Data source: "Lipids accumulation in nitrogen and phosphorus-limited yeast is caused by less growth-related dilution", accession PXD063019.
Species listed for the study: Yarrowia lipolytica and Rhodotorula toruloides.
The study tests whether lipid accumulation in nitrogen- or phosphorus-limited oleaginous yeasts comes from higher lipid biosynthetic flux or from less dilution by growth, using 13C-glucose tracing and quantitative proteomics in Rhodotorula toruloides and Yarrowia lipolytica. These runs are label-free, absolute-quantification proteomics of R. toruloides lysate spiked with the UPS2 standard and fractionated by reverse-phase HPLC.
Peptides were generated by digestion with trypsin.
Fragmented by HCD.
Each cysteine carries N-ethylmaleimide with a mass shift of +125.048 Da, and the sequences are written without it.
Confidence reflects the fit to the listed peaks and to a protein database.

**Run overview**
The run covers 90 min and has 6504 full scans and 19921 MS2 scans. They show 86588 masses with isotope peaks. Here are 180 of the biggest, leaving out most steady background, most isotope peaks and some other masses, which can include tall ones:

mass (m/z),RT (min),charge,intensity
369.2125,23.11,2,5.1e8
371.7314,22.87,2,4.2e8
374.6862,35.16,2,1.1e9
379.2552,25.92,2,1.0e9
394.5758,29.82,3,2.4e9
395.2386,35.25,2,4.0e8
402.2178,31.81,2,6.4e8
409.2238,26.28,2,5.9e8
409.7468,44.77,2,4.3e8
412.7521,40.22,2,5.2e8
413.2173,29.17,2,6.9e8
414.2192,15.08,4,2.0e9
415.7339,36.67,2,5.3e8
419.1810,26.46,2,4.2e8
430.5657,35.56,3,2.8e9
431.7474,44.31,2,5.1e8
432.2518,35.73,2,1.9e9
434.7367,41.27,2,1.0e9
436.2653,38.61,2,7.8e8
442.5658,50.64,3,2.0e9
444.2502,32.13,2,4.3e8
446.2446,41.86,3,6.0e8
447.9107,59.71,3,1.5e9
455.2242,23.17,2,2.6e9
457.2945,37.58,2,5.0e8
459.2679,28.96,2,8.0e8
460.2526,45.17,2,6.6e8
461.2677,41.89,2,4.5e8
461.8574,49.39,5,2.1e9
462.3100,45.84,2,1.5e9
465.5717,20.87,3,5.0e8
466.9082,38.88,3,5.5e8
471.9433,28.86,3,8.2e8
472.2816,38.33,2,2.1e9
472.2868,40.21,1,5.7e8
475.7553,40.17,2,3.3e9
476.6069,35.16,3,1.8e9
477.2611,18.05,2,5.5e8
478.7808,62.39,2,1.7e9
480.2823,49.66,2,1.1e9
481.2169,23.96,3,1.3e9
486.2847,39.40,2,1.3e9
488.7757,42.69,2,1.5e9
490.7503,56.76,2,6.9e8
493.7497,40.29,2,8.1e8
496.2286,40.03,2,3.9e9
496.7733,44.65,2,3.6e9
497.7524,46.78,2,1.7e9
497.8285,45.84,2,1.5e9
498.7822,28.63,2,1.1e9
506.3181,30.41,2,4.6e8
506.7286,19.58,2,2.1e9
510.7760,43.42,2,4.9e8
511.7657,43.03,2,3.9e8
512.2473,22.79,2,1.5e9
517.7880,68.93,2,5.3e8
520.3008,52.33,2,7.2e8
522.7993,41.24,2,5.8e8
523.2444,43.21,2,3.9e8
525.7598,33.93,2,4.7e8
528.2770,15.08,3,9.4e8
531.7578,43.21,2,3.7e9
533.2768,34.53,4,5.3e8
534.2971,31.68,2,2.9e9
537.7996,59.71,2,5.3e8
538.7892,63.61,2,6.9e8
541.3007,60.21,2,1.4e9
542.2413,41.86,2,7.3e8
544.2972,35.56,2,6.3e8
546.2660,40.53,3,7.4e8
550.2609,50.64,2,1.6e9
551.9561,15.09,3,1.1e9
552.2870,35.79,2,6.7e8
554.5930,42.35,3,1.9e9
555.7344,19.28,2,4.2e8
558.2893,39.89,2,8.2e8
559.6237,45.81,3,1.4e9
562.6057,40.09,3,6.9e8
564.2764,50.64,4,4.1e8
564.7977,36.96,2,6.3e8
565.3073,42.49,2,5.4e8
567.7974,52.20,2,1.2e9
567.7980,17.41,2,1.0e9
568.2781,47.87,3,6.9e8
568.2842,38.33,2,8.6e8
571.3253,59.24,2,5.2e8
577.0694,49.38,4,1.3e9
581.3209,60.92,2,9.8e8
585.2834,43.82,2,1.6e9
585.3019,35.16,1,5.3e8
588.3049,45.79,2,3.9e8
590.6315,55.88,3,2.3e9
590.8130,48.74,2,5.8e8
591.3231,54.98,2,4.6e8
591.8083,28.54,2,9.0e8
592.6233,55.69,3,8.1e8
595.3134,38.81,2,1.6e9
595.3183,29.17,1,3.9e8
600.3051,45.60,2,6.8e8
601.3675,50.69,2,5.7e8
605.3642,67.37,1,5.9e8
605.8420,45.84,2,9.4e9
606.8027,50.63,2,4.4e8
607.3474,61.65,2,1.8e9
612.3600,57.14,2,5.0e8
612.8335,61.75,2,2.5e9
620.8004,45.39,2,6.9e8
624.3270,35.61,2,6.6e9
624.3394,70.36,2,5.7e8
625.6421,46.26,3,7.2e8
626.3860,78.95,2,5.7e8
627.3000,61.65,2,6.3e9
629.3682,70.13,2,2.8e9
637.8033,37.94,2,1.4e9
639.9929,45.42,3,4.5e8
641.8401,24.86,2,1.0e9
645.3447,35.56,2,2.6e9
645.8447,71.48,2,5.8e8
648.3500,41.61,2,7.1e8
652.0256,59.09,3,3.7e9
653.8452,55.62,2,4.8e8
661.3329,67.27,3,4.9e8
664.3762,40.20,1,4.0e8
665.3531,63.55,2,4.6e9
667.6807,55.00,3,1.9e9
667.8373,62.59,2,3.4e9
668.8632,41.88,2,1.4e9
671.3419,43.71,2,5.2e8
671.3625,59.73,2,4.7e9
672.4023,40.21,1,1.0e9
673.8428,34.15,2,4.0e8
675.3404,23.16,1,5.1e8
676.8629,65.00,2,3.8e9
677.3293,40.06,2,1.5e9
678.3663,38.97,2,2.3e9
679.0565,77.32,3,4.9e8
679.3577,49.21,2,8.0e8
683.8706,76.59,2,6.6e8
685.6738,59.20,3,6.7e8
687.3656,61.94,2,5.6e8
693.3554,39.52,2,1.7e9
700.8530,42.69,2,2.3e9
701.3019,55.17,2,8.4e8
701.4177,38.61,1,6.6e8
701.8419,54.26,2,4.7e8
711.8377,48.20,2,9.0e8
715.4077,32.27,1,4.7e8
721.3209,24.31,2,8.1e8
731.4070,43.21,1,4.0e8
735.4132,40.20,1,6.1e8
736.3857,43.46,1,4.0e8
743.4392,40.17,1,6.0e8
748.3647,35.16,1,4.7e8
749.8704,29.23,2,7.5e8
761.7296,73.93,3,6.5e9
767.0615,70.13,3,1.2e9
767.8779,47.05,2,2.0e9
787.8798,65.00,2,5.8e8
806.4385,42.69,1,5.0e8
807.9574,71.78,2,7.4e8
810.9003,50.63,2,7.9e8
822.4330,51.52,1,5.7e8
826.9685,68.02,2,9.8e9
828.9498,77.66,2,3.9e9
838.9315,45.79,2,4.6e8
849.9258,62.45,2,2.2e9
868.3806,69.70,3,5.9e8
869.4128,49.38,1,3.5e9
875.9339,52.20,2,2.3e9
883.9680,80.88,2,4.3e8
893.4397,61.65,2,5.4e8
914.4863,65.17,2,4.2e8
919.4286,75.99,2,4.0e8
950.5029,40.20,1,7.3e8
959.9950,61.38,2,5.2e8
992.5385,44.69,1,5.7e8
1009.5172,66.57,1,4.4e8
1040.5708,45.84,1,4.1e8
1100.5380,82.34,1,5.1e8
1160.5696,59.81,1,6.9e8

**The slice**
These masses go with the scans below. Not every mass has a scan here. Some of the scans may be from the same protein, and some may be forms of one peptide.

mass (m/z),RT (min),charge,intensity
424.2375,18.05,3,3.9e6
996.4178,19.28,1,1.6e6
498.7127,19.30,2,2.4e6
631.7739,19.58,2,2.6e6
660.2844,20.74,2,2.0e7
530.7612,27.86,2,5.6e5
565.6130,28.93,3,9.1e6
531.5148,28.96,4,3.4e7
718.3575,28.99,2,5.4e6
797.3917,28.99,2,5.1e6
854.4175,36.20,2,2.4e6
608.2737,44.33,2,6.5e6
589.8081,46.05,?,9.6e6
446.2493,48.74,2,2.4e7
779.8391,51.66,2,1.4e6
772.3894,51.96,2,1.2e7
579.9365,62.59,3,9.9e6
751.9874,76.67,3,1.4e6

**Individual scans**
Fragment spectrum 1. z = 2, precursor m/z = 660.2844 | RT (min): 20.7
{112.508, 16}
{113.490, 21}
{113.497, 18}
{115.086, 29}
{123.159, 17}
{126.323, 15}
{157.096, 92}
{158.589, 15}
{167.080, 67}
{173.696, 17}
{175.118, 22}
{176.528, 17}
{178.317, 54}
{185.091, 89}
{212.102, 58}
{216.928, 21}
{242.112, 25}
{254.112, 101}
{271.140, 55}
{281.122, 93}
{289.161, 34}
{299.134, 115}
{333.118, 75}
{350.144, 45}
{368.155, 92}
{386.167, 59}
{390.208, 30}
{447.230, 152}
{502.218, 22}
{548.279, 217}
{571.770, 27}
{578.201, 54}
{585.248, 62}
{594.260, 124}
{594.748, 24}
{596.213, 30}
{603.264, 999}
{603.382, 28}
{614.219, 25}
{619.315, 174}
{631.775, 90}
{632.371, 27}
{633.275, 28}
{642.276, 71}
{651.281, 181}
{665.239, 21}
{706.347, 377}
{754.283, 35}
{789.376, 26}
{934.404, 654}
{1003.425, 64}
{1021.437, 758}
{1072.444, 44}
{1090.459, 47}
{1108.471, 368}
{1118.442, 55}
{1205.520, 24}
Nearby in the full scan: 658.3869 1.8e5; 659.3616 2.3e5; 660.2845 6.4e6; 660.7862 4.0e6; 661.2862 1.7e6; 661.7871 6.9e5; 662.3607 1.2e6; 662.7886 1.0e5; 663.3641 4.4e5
Matched peaks: 175.12 -> y1, 289.16 -> y2, 390.21 -> y3, 447.23 -> y4, 548.28 -> y5, 619.32 -> y6, 706.35 -> y7, 934.40 -> y8, 1021.44 -> y9, 1108.47 -> y10, 1205.52 -> y11, 603.26 -> y11^2, 631.78 -> y12^2, 212.10 -> b3, 299.13 -> b4, 386.17 -> b5, 614.22 -> b6, 1003.43 -> y9-18, 502.22 -> y9-18^2, 1090.46 -> y10-18, 594.26 -> y11-18^2, 594.75 -> y11-17^2, 281.12 -> b4-18, 368.16 -> b5-18, 596.21 -> b6-18, 754.28 -> b8-18, 271.14 -> a4, 651.28 -> precursor-18^2, 157.10 -> internal PS-28, 167.08 -> internal PS-18, 185.09 -> internal PS, 242.11 -> internal GPS
Suggested sequence: GGPSSCSATGTNR, probability 0.99

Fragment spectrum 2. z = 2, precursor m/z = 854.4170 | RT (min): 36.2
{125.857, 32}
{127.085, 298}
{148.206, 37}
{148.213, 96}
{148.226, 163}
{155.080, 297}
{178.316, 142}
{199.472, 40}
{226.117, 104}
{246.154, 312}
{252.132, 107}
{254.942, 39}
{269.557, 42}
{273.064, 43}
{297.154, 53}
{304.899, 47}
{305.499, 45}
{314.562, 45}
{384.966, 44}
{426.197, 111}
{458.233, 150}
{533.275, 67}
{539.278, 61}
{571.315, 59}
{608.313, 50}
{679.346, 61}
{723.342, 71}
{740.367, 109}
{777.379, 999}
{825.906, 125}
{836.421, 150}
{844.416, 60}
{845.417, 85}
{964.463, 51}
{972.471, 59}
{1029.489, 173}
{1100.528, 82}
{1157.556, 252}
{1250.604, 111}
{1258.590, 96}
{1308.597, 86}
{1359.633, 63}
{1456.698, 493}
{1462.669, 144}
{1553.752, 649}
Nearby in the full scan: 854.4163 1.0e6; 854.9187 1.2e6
Matched peaks: 246.15 -> y2, 458.23 -> y4, 571.32 -> y5, 844.42 -> y8, 972.47 -> y10, 1029.49 -> y11, 1100.53 -> y12, 1157.56 -> y13, 1258.59 -> y14, 1359.63 -> y15, 1456.70 -> y16, 1553.75 -> y17, 777.38 -> y17^2, 825.91 -> y18^2, 155.08 -> b2, 252.13 -> b3, 608.31 -> b7, 679.35 -> b8, 1250.60 -> b15, 1462.67 -> b17, 533.28 -> b6-18, 127.09 -> a2, 845.42 -> precursor-18^2
Suggested sequence: GPPPTTGAGGAGSEIPDAR, probability 0.99

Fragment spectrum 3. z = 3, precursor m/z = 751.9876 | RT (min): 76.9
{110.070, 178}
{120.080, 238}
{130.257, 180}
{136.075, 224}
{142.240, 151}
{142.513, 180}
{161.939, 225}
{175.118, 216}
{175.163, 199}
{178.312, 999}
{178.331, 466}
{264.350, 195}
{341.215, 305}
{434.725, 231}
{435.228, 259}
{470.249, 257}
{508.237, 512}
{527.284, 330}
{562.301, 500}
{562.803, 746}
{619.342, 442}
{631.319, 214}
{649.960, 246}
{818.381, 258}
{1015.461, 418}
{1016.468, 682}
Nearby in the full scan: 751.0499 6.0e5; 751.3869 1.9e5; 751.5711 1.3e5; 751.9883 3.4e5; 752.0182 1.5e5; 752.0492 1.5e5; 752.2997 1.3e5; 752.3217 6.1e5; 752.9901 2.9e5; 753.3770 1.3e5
Matched peaks: none made
Suggested sequence: none found

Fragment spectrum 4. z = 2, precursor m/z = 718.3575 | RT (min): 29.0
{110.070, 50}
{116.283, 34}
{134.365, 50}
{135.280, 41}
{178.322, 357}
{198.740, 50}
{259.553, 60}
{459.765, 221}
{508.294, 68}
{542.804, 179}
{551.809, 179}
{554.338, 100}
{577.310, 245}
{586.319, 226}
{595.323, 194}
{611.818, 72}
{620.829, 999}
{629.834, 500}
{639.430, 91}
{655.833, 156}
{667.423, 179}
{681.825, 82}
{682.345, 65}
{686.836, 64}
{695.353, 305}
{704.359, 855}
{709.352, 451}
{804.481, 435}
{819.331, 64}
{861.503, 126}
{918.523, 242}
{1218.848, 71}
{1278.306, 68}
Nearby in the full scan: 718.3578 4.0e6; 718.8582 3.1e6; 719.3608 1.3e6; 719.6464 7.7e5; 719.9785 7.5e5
Matched peaks: 554.34 -> b5, 667.42 -> b6, 804.48 -> b7, 861.50 -> b8, 918.52 -> b9, 459.77 -> b9^2, 508.29 -> b10^2, 551.81 -> b11^2, 595.32 -> b12^2, 542.80 -> b11-18^2, 586.32 -> b12-18^2, 639.43 -> a6, 709.35 -> precursor-18^2, 110.07 -> imm H
Suggested sequence: RVLGQLHGGPSSC, probability 0.99

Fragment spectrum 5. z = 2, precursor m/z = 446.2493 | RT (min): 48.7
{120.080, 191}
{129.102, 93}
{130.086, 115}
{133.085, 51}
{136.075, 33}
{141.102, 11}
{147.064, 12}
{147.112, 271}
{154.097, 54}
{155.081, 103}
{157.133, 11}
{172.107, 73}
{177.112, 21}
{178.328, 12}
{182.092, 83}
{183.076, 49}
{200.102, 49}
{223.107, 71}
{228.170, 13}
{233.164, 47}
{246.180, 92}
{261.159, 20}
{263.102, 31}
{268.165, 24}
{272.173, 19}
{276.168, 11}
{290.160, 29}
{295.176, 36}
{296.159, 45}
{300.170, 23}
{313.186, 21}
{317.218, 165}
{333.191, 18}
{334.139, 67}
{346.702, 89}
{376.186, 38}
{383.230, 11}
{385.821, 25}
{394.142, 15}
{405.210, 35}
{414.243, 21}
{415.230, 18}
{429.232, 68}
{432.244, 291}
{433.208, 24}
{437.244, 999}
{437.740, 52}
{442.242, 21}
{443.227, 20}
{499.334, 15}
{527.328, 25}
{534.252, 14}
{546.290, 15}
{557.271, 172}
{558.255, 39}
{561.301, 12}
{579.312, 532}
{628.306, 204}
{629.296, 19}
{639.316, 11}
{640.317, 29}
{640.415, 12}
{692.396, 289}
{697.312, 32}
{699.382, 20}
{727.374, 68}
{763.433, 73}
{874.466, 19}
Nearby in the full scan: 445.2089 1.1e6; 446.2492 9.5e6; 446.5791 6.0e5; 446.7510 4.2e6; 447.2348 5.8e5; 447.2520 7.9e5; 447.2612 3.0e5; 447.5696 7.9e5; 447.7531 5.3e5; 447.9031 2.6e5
Matched peaks: 147.11 -> y1, 246.18 -> y2, 317.22 -> y3, 432.24 -> y4, 579.31 -> y5, 290.16 -> y5^2, 692.40 -> y6, 346.70 -> y6^2, 763.43 -> y7, 200.10 -> b2, 313.19 -> b3, 129.10 -> y1-18, 130.09 -> y1-17, 228.17 -> y2-18, 561.30 -> y5-18, 182.09 -> b2-18, 183.08 -> b2-17, 295.18 -> b3-18, 296.16 -> b3-17, 442.24 -> b4-18, 443.23 -> b4-17, 557.27 -> b5-18, 558.26 -> b5-17, 628.31 -> b6-18, 629.30 -> b6-17, 727.37 -> b7-18, 172.11 -> a2, 437.24 -> precursor-18^2, 437.74 -> precursor-17^2, 233.16 -> internal LF-28, 261.16 -> internal LF, 263.10 -> internal FD, 334.14 -> internal FDA, 376.19 -> internal LFD, 433.21 -> internal FDAV, 120.08 -> imm F
Suggested sequence: QALFDAVK, probability 0.99

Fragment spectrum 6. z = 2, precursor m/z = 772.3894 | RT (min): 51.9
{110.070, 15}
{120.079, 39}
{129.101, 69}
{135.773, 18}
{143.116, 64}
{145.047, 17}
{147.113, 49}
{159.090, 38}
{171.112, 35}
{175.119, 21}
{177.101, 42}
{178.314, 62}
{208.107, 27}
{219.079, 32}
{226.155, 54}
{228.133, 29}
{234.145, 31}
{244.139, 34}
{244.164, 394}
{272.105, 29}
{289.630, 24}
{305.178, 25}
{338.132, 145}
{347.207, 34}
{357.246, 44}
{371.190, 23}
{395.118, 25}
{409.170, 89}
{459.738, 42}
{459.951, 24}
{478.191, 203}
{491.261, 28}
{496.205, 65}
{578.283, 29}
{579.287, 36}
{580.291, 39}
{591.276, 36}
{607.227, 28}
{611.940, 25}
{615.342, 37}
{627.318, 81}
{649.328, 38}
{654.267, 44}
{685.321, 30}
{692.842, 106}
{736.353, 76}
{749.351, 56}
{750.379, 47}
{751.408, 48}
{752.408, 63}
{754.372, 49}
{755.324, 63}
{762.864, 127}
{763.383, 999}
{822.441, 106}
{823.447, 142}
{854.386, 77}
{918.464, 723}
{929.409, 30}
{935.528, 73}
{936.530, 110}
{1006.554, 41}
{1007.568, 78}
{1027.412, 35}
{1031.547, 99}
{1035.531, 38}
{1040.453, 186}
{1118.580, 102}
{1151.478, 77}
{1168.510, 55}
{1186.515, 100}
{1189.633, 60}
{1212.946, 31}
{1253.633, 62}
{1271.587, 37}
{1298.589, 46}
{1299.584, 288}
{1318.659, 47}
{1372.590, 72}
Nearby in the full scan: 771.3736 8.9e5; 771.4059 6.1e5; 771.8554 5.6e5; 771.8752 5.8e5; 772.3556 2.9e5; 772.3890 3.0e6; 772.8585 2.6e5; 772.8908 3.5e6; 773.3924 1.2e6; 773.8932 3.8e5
Matched peaks: 147.11 -> y1, 234.15 -> y2, 305.18 -> y3, 491.26 -> y4, 578.28 -> y5, 649.33 -> y6, 750.38 -> y7, 918.46 -> y9, 459.74 -> y9^2, 1031.55 -> y10, 1118.58 -> y11, 1189.63 -> y12, 1318.66 -> y13, 129.10 -> y1-18, 208.11 -> b2-18, 338.13 -> b3-17, 409.17 -> b4-17, 496.21 -> b5-17, 763.38 -> precursor-18^2, 159.09 -> imm W
Suggested sequence: QPEASLPATASWASK, probability 0.99

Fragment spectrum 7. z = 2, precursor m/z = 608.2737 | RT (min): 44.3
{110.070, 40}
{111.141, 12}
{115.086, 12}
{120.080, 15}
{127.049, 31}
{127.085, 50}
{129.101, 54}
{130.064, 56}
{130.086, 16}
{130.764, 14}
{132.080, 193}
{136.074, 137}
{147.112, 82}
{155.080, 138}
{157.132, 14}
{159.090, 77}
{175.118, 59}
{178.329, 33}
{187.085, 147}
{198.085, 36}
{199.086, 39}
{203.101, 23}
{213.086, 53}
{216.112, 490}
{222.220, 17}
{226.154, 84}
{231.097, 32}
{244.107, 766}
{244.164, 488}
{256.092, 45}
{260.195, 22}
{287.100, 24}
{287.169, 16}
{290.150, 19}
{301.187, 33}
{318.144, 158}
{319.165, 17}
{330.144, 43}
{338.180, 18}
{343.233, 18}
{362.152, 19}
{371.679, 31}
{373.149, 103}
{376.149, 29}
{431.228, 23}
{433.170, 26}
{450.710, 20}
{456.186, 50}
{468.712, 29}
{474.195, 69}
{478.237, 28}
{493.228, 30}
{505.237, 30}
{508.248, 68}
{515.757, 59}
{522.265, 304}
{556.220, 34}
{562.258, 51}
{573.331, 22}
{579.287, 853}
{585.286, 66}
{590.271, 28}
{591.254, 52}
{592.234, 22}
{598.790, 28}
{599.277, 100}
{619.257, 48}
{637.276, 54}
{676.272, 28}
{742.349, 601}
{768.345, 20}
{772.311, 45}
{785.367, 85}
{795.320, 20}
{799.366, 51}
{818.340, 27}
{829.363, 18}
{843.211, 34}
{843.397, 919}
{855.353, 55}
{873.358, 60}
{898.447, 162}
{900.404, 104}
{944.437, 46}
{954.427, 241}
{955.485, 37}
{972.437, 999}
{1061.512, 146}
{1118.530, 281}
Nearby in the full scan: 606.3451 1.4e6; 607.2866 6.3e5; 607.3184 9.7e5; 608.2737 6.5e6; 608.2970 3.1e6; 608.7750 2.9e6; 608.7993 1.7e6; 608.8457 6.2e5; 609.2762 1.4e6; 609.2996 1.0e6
Matched peaks: 175.12 -> y1, 338.18 -> y2, 522.27 -> y4, 579.29 -> y5, 290.15 -> y5^2, 742.35 -> y6, 371.68 -> y6^2, 843.40 -> y7, 972.44 -> y8, 244.11 -> b2, 373.15 -> b3, 474.20 -> b4, 505.24 -> y4-17, 562.26 -> y5-17, 954.43 -> y8-18, 456.19 -> b4-18, 676.27 -> b6-18, 216.11 -> a2, 127.09 -> internal GP-28, 155.08 -> internal GP, 203.10 -> internal ET-28, 213.09 -> internal ET-18, 231.10 -> internal ET, 318.14 -> internal YGP, 136.07 -> imm Y, 159.09 -> imm W
Suggested sequence: GWETYGPSYR, probability 0.99

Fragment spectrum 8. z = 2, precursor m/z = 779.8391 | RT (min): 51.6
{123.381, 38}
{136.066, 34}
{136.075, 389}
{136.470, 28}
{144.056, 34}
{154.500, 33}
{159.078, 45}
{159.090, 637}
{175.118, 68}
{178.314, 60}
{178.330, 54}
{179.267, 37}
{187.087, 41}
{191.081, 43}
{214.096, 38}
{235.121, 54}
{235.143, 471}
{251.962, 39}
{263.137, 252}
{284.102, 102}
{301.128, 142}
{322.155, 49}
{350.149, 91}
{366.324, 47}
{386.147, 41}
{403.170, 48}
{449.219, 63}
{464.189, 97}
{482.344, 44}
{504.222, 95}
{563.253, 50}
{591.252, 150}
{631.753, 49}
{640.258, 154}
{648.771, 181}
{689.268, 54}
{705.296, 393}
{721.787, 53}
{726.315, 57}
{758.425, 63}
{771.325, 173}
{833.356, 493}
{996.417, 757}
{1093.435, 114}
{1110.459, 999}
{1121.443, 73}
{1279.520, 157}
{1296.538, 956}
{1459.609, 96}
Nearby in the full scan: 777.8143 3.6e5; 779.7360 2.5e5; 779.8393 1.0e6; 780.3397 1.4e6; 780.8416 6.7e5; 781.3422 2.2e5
Matched peaks: 175.12 -> y1, 403.17 -> y2, 504.22 -> y3, 591.25 -> y4, 705.30 -> y5, 833.36 -> y6, 996.42 -> y7, 1110.46 -> y8, 1296.54 -> y9, 648.77 -> y9^2, 1459.61 -> y10, 263.14 -> b2, 449.22 -> b3, 563.25 -> b4, 726.32 -> b5, 386.15 -> y2-17, 1093.44 -> y8-17, 1279.52 -> y9-17, 640.26 -> y9-17^2, 721.79 -> y10-17^2, 235.14 -> a2, 771.33 -> precursor-17^2, 301.13 -> internal WN, 322.16 -> internal YW-28, 350.15 -> internal YW, 464.19 -> internal YWN, 136.08 -> imm Y, 159.09 -> imm W
Suggested sequence: VYWNYQNSTCR, probability 0.99

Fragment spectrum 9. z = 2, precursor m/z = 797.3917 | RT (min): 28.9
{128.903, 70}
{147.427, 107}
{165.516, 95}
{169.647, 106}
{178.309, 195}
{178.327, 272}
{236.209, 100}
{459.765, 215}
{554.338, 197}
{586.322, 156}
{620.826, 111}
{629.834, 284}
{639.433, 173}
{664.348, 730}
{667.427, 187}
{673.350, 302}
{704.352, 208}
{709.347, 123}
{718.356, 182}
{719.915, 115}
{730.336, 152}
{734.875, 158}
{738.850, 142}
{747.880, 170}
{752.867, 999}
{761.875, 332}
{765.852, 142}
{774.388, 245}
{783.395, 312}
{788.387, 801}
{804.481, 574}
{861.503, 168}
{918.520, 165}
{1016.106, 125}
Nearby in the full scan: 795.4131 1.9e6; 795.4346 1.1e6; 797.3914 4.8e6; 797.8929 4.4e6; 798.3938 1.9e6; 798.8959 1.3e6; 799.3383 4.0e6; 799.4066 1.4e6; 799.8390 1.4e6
Relative to scan 4, this peptide measures about 158.07 Da heavier. The two peak together, so the shorter may have broken off the longer in the ion source. Shared peaks include scan 4's b5, b6, b7, b8, b9 and b9^2.
Matched peaks: 554.34 -> b5, 667.43 -> b6, 804.48 -> b7, 861.50 -> b8, 918.52 -> b9, 459.77 -> b9^2, 709.35 -> b13^2, 752.87 -> b14^2, 586.32 -> b12-18^2, 788.39 -> precursor-18^2
Suggested sequence: RVLGQLHGGPSSCSA, probability 0.99

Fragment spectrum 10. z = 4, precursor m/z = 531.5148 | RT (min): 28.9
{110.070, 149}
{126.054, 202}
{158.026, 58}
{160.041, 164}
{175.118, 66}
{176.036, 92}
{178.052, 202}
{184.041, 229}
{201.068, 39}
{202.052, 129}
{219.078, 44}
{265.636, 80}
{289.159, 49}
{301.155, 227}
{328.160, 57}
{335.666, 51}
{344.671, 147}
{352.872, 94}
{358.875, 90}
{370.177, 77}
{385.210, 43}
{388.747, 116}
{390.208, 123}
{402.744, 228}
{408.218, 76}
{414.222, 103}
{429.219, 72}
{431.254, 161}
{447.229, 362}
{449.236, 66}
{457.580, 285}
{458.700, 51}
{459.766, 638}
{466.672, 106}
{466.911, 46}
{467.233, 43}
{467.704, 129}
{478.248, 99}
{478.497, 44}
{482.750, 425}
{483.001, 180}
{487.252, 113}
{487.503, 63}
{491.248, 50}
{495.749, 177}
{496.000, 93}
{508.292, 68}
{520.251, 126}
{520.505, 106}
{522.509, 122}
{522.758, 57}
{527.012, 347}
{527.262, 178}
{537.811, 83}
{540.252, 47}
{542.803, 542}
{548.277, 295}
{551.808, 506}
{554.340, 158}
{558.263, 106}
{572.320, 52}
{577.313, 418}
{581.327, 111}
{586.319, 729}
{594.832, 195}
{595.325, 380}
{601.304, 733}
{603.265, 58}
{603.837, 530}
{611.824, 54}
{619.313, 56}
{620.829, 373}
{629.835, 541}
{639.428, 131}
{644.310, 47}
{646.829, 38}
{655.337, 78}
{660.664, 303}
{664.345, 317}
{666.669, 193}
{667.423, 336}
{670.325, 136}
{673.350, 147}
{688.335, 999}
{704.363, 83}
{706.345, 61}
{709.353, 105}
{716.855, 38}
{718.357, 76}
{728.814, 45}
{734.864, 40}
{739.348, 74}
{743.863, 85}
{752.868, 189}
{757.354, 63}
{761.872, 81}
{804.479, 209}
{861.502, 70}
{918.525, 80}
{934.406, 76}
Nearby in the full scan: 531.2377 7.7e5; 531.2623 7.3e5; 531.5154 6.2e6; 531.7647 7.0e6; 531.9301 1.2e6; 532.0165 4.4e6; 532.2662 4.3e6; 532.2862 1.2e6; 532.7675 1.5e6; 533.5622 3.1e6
Relative to scan 9, the neutral mass is about 529.26 Da heavier. The two peak together, so the shorter may have broken off the longer in the ion source. The peaks in common include scan 9's b5, b6, b7, b8, b9, b9^2, b13^2 and b14^2.
Matched peaks: 175.12 -> y1, 289.16 -> y2, 390.21 -> y3, 447.23 -> y4, 548.28 -> y5, 619.31 -> y6, 706.35 -> y7, 934.41 -> y8, 467.70 -> y8^2, 603.27 -> y11^2, 728.81 -> y14^2, 554.34 -> b5, 667.42 -> b6, 804.48 -> b7, 402.74 -> b7^2, 861.50 -> b8, 431.25 -> b8^2, 918.53 -> b9, 459.77 -> b9^2, 508.29 -> b10^2, 551.81 -> b11^2, 595.33 -> b12^2, 709.35 -> b13^2, 752.87 -> b14^2, 429.22 -> y4-18, 265.64 -> y5-18^2, 601.30 -> y6-18, 301.16 -> y6-18^2, 688.34 -> y7-18, 344.67 -> y7-18^2, 458.70 -> y8-18^2, 542.80 -> b11-18^2, 586.32 -> b12-18^2, 743.86 -> b14-18^2, 639.43 -> a6, 527.01 -> precursor-18^4, 527.26 -> precursor-17^4, 110.07 -> imm H
Suggested sequence: RVLGQLHGGPSSCSATGTNR, probability 0.99

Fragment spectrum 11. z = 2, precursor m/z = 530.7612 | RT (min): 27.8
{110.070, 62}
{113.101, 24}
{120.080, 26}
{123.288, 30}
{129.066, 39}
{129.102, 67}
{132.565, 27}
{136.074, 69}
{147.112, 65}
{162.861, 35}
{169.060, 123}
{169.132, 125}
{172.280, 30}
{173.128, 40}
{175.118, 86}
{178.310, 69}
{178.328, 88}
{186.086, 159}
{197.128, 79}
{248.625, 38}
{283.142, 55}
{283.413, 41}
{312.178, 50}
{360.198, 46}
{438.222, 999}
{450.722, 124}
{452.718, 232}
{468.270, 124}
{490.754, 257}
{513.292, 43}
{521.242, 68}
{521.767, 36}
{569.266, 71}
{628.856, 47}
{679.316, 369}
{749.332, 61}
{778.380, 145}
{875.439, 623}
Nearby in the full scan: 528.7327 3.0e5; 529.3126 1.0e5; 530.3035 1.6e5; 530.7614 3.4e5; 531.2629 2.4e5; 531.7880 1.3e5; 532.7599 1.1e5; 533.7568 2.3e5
Matched peaks: 175.12 -> y1, 360.20 -> y3, 679.32 -> y6, 778.38 -> y7, 875.44 -> y8, 438.22 -> y8^2, 186.09 -> b2, 283.14 -> b3, 169.06 -> b2-17, 569.27 -> b6-17, 521.77 -> precursor-18^2, 169.13 -> internal PV-28, 197.13 -> internal PV, 120.08 -> imm F
Suggested sequence: GQPVGFDGQR, probability 0.85 / none of these, probability 0.15

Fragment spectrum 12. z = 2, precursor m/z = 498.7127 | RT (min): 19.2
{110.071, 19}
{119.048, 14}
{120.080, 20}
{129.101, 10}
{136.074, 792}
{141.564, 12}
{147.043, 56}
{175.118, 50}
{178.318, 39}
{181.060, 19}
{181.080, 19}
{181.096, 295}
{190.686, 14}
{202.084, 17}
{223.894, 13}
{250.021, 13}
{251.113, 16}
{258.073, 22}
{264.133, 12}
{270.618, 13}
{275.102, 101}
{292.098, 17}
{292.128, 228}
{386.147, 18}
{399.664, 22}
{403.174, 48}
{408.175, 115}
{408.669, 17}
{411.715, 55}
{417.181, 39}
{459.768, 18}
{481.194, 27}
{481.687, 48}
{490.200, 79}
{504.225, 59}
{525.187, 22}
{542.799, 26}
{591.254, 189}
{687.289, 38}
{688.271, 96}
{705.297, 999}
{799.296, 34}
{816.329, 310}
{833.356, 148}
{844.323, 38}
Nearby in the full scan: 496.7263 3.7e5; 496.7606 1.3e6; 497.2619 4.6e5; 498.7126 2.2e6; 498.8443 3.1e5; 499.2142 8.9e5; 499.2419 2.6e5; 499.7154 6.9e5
Against scan 8, the neutral mass is about 562.25 Da lighter. Recurring here: scan 8's y1, y2, y3, y4, y5 and y6.
Matched peaks: 175.12 -> y1, 403.17 -> y2, 504.23 -> y3, 591.25 -> y4, 705.30 -> y5, 833.36 -> y6, 417.18 -> y6^2, 292.13 -> b2, 386.15 -> y2-17, 687.29 -> y5-18, 688.27 -> y5-17, 816.33 -> y6-17, 408.18 -> y6-18^2, 408.67 -> y6-17^2, 275.10 -> b2-17, 264.13 -> a2, 490.20 -> precursor-17^2, 136.07 -> imm Y
Suggested sequence: YQNSTCR, probability 0.99

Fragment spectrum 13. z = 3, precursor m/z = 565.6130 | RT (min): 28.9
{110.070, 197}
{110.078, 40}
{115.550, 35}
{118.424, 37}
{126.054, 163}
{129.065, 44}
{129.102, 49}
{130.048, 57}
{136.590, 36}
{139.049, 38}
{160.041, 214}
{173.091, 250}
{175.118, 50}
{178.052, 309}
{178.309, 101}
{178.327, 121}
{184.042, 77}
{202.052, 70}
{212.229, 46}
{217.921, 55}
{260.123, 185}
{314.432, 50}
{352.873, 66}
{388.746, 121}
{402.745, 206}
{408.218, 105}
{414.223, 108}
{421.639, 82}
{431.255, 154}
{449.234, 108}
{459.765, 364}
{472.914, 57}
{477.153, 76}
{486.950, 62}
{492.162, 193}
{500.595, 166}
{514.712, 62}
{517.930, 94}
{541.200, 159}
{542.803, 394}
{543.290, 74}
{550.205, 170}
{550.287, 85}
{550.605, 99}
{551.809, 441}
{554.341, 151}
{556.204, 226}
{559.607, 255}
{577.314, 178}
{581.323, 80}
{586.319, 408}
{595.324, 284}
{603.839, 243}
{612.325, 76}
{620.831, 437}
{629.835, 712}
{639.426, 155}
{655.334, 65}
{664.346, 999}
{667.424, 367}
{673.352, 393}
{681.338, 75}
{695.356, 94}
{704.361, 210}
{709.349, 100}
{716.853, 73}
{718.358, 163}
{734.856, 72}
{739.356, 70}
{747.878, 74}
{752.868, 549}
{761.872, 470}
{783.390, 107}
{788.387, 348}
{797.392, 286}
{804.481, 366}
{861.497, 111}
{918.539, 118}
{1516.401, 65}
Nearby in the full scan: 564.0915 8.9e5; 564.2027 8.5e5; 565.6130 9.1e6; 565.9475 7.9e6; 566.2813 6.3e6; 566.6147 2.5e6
Relative to scan 9, the neutral mass is about 101.05 Da heavier. Recurring here: that scan's b5, b6, b7, b8, b9^2, b13^2 and b14^2.
Matched peaks: 514.71 -> y10^2, 554.34 -> b5, 667.42 -> b6, 804.48 -> b7, 402.75 -> b7^2, 861.50 -> b8, 431.26 -> b8^2, 459.77 -> b9^2, 551.81 -> b11^2, 595.32 -> b12^2, 709.35 -> b13^2, 752.87 -> b14^2, 788.39 -> b15^2, 173.09 -> y2-18, 260.12 -> y3-18, 542.80 -> b11-18^2, 543.29 -> b11-17^2, 586.32 -> b12-18^2, 639.43 -> a6, 559.61 -> precursor-18^3, 110.07 -> imm H
Suggested sequence: RVLGQLHGGPSSCSAT, probability 0.99

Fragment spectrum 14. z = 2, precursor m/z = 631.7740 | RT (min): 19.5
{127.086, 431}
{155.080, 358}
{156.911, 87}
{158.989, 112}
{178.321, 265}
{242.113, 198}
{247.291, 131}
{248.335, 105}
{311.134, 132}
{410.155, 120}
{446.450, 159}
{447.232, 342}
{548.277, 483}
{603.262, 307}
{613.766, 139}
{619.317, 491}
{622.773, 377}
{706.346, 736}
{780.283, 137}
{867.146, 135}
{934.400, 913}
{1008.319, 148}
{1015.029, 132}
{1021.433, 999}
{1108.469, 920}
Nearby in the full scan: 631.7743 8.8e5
Compared with scan 1, this peptide measures about 57.02 Da lighter. Recurring here: that scan's y4, y5, y6, y7, y8, y9, y10 and y11^2. Moved by the same mass: that scan's b3 to 155.08 (b2 here), b4 to 242.11 (b3 here).
Matched peaks: 447.23 -> y4, 548.28 -> y5, 619.32 -> y6, 706.35 -> y7, 934.40 -> y8, 1021.43 -> y9, 1108.47 -> y10, 603.26 -> y11^2, 155.08 -> b2, 242.11 -> b3, 311.13 -> b4-18, 127.09 -> a2, 622.77 -> precursor-18^2
Suggested sequence: GPSSCSATGTNR, probability 0.99

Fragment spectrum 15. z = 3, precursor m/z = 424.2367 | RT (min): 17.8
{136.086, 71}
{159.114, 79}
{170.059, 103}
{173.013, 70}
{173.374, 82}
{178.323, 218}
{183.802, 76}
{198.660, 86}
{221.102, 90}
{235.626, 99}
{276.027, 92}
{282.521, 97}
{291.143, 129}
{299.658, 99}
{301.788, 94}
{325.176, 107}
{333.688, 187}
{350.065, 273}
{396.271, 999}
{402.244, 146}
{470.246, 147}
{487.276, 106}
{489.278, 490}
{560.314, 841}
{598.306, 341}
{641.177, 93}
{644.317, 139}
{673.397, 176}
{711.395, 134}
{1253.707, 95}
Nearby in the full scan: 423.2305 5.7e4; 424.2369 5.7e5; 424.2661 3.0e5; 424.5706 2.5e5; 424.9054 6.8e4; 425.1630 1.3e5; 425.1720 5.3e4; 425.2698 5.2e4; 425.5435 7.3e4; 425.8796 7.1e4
Matched peaks: 402.24 -> y3, 489.28 -> y4, 560.31 -> y5, 673.40 -> y6, 470.25 -> b4, 235.63 -> b4^2, 598.31 -> b5, 299.66 -> b5^2, 711.40 -> b6, 291.14 -> b5-17^2
Suggested sequence: GRQQQLASVQR, probability 0.99

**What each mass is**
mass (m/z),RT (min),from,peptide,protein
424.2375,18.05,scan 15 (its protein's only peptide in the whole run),GRQQQLASVQR,FGENESH: predicted gene_8.215 protein (A0A0K3CFK4) (rests on one peptide)
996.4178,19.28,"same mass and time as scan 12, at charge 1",YQNSTCR,"Protease 1 (P15636) of Achromobacter lyticus, a contaminant"
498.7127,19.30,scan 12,YQNSTCR,"Protease 1 (P15636) of Achromobacter lyticus, a contaminant"
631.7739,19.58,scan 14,GPSSCSATGTNR,"Protease 1 (P15636) of Achromobacter lyticus, a contaminant"
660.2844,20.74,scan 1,GGPSSCSATGTNR,"Protease 1 (P15636) of Achromobacter lyticus, a contaminant"
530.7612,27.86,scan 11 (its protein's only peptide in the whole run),GQPVGFDGQR,PLAC8 family-domain containing protein (A0A0K3CHS1) (rests on one peptide)
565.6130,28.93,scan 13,RVLGQLHGGPSSCSAT,"Protease 1 (P15636) of Achromobacter lyticus, a contaminant"
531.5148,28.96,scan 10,RVLGQLHGGPSSCSATGTNR,"Protease 1 (P15636) of Achromobacter lyticus, a contaminant"
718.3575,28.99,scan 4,RVLGQLHGGPSSC,"Protease 1 (P15636) of Achromobacter lyticus, a contaminant"
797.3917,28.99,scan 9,RVLGQLHGGPSSCSA,"Protease 1 (P15636) of Achromobacter lyticus, a contaminant"
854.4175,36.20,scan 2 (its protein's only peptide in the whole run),GPPPTTGAGGAGSEIPDAR,BY PROTMAP: gi|472586126|gb|EMS23654.1| Legume-like lectin [Rhodosporidium toruloides NP11] gi|647397790|emb|CDR41054.1| RHTO0S05e11254g1_1 [Rhodosporidium toruloides] (A0A0K3CSZ4) (rests on one peptide)
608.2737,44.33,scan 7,GWETYGPSYR,Histone deacetylase interacting domain-containing protein (A0A2T0A540)
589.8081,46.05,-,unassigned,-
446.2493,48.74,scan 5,QALFDAVK,Histone deacetylase interacting domain-containing protein (A0A2T0A540)
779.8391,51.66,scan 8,VYWNYQNSTCR,"Protease 1 (P15636) of Achromobacter lyticus, a contaminant"
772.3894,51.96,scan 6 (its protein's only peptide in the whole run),QPEASLPATASWASK,CCR4-NOT transcription complex subunit 4 (A0A2T0ADJ2) (rests on one peptide)
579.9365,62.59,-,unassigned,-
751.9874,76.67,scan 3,unassigned,-

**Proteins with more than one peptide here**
- Scans 1, 4, 8, 9, 10, 12, 13 and 14: 8 peptides of Protease 1 (P15636, Achromobacter lyticus), a common contaminant. These scans cover residues 276-286 and 409-428 of its 653 residues.
- Scans 5 and 7: 2 peptides of Histone deacetylase interacting domain-containing protein (AAT19DRAFT_15878, A0A2T0A540). These scans cover residues 602-611 and 839-846 of its 1481 residues.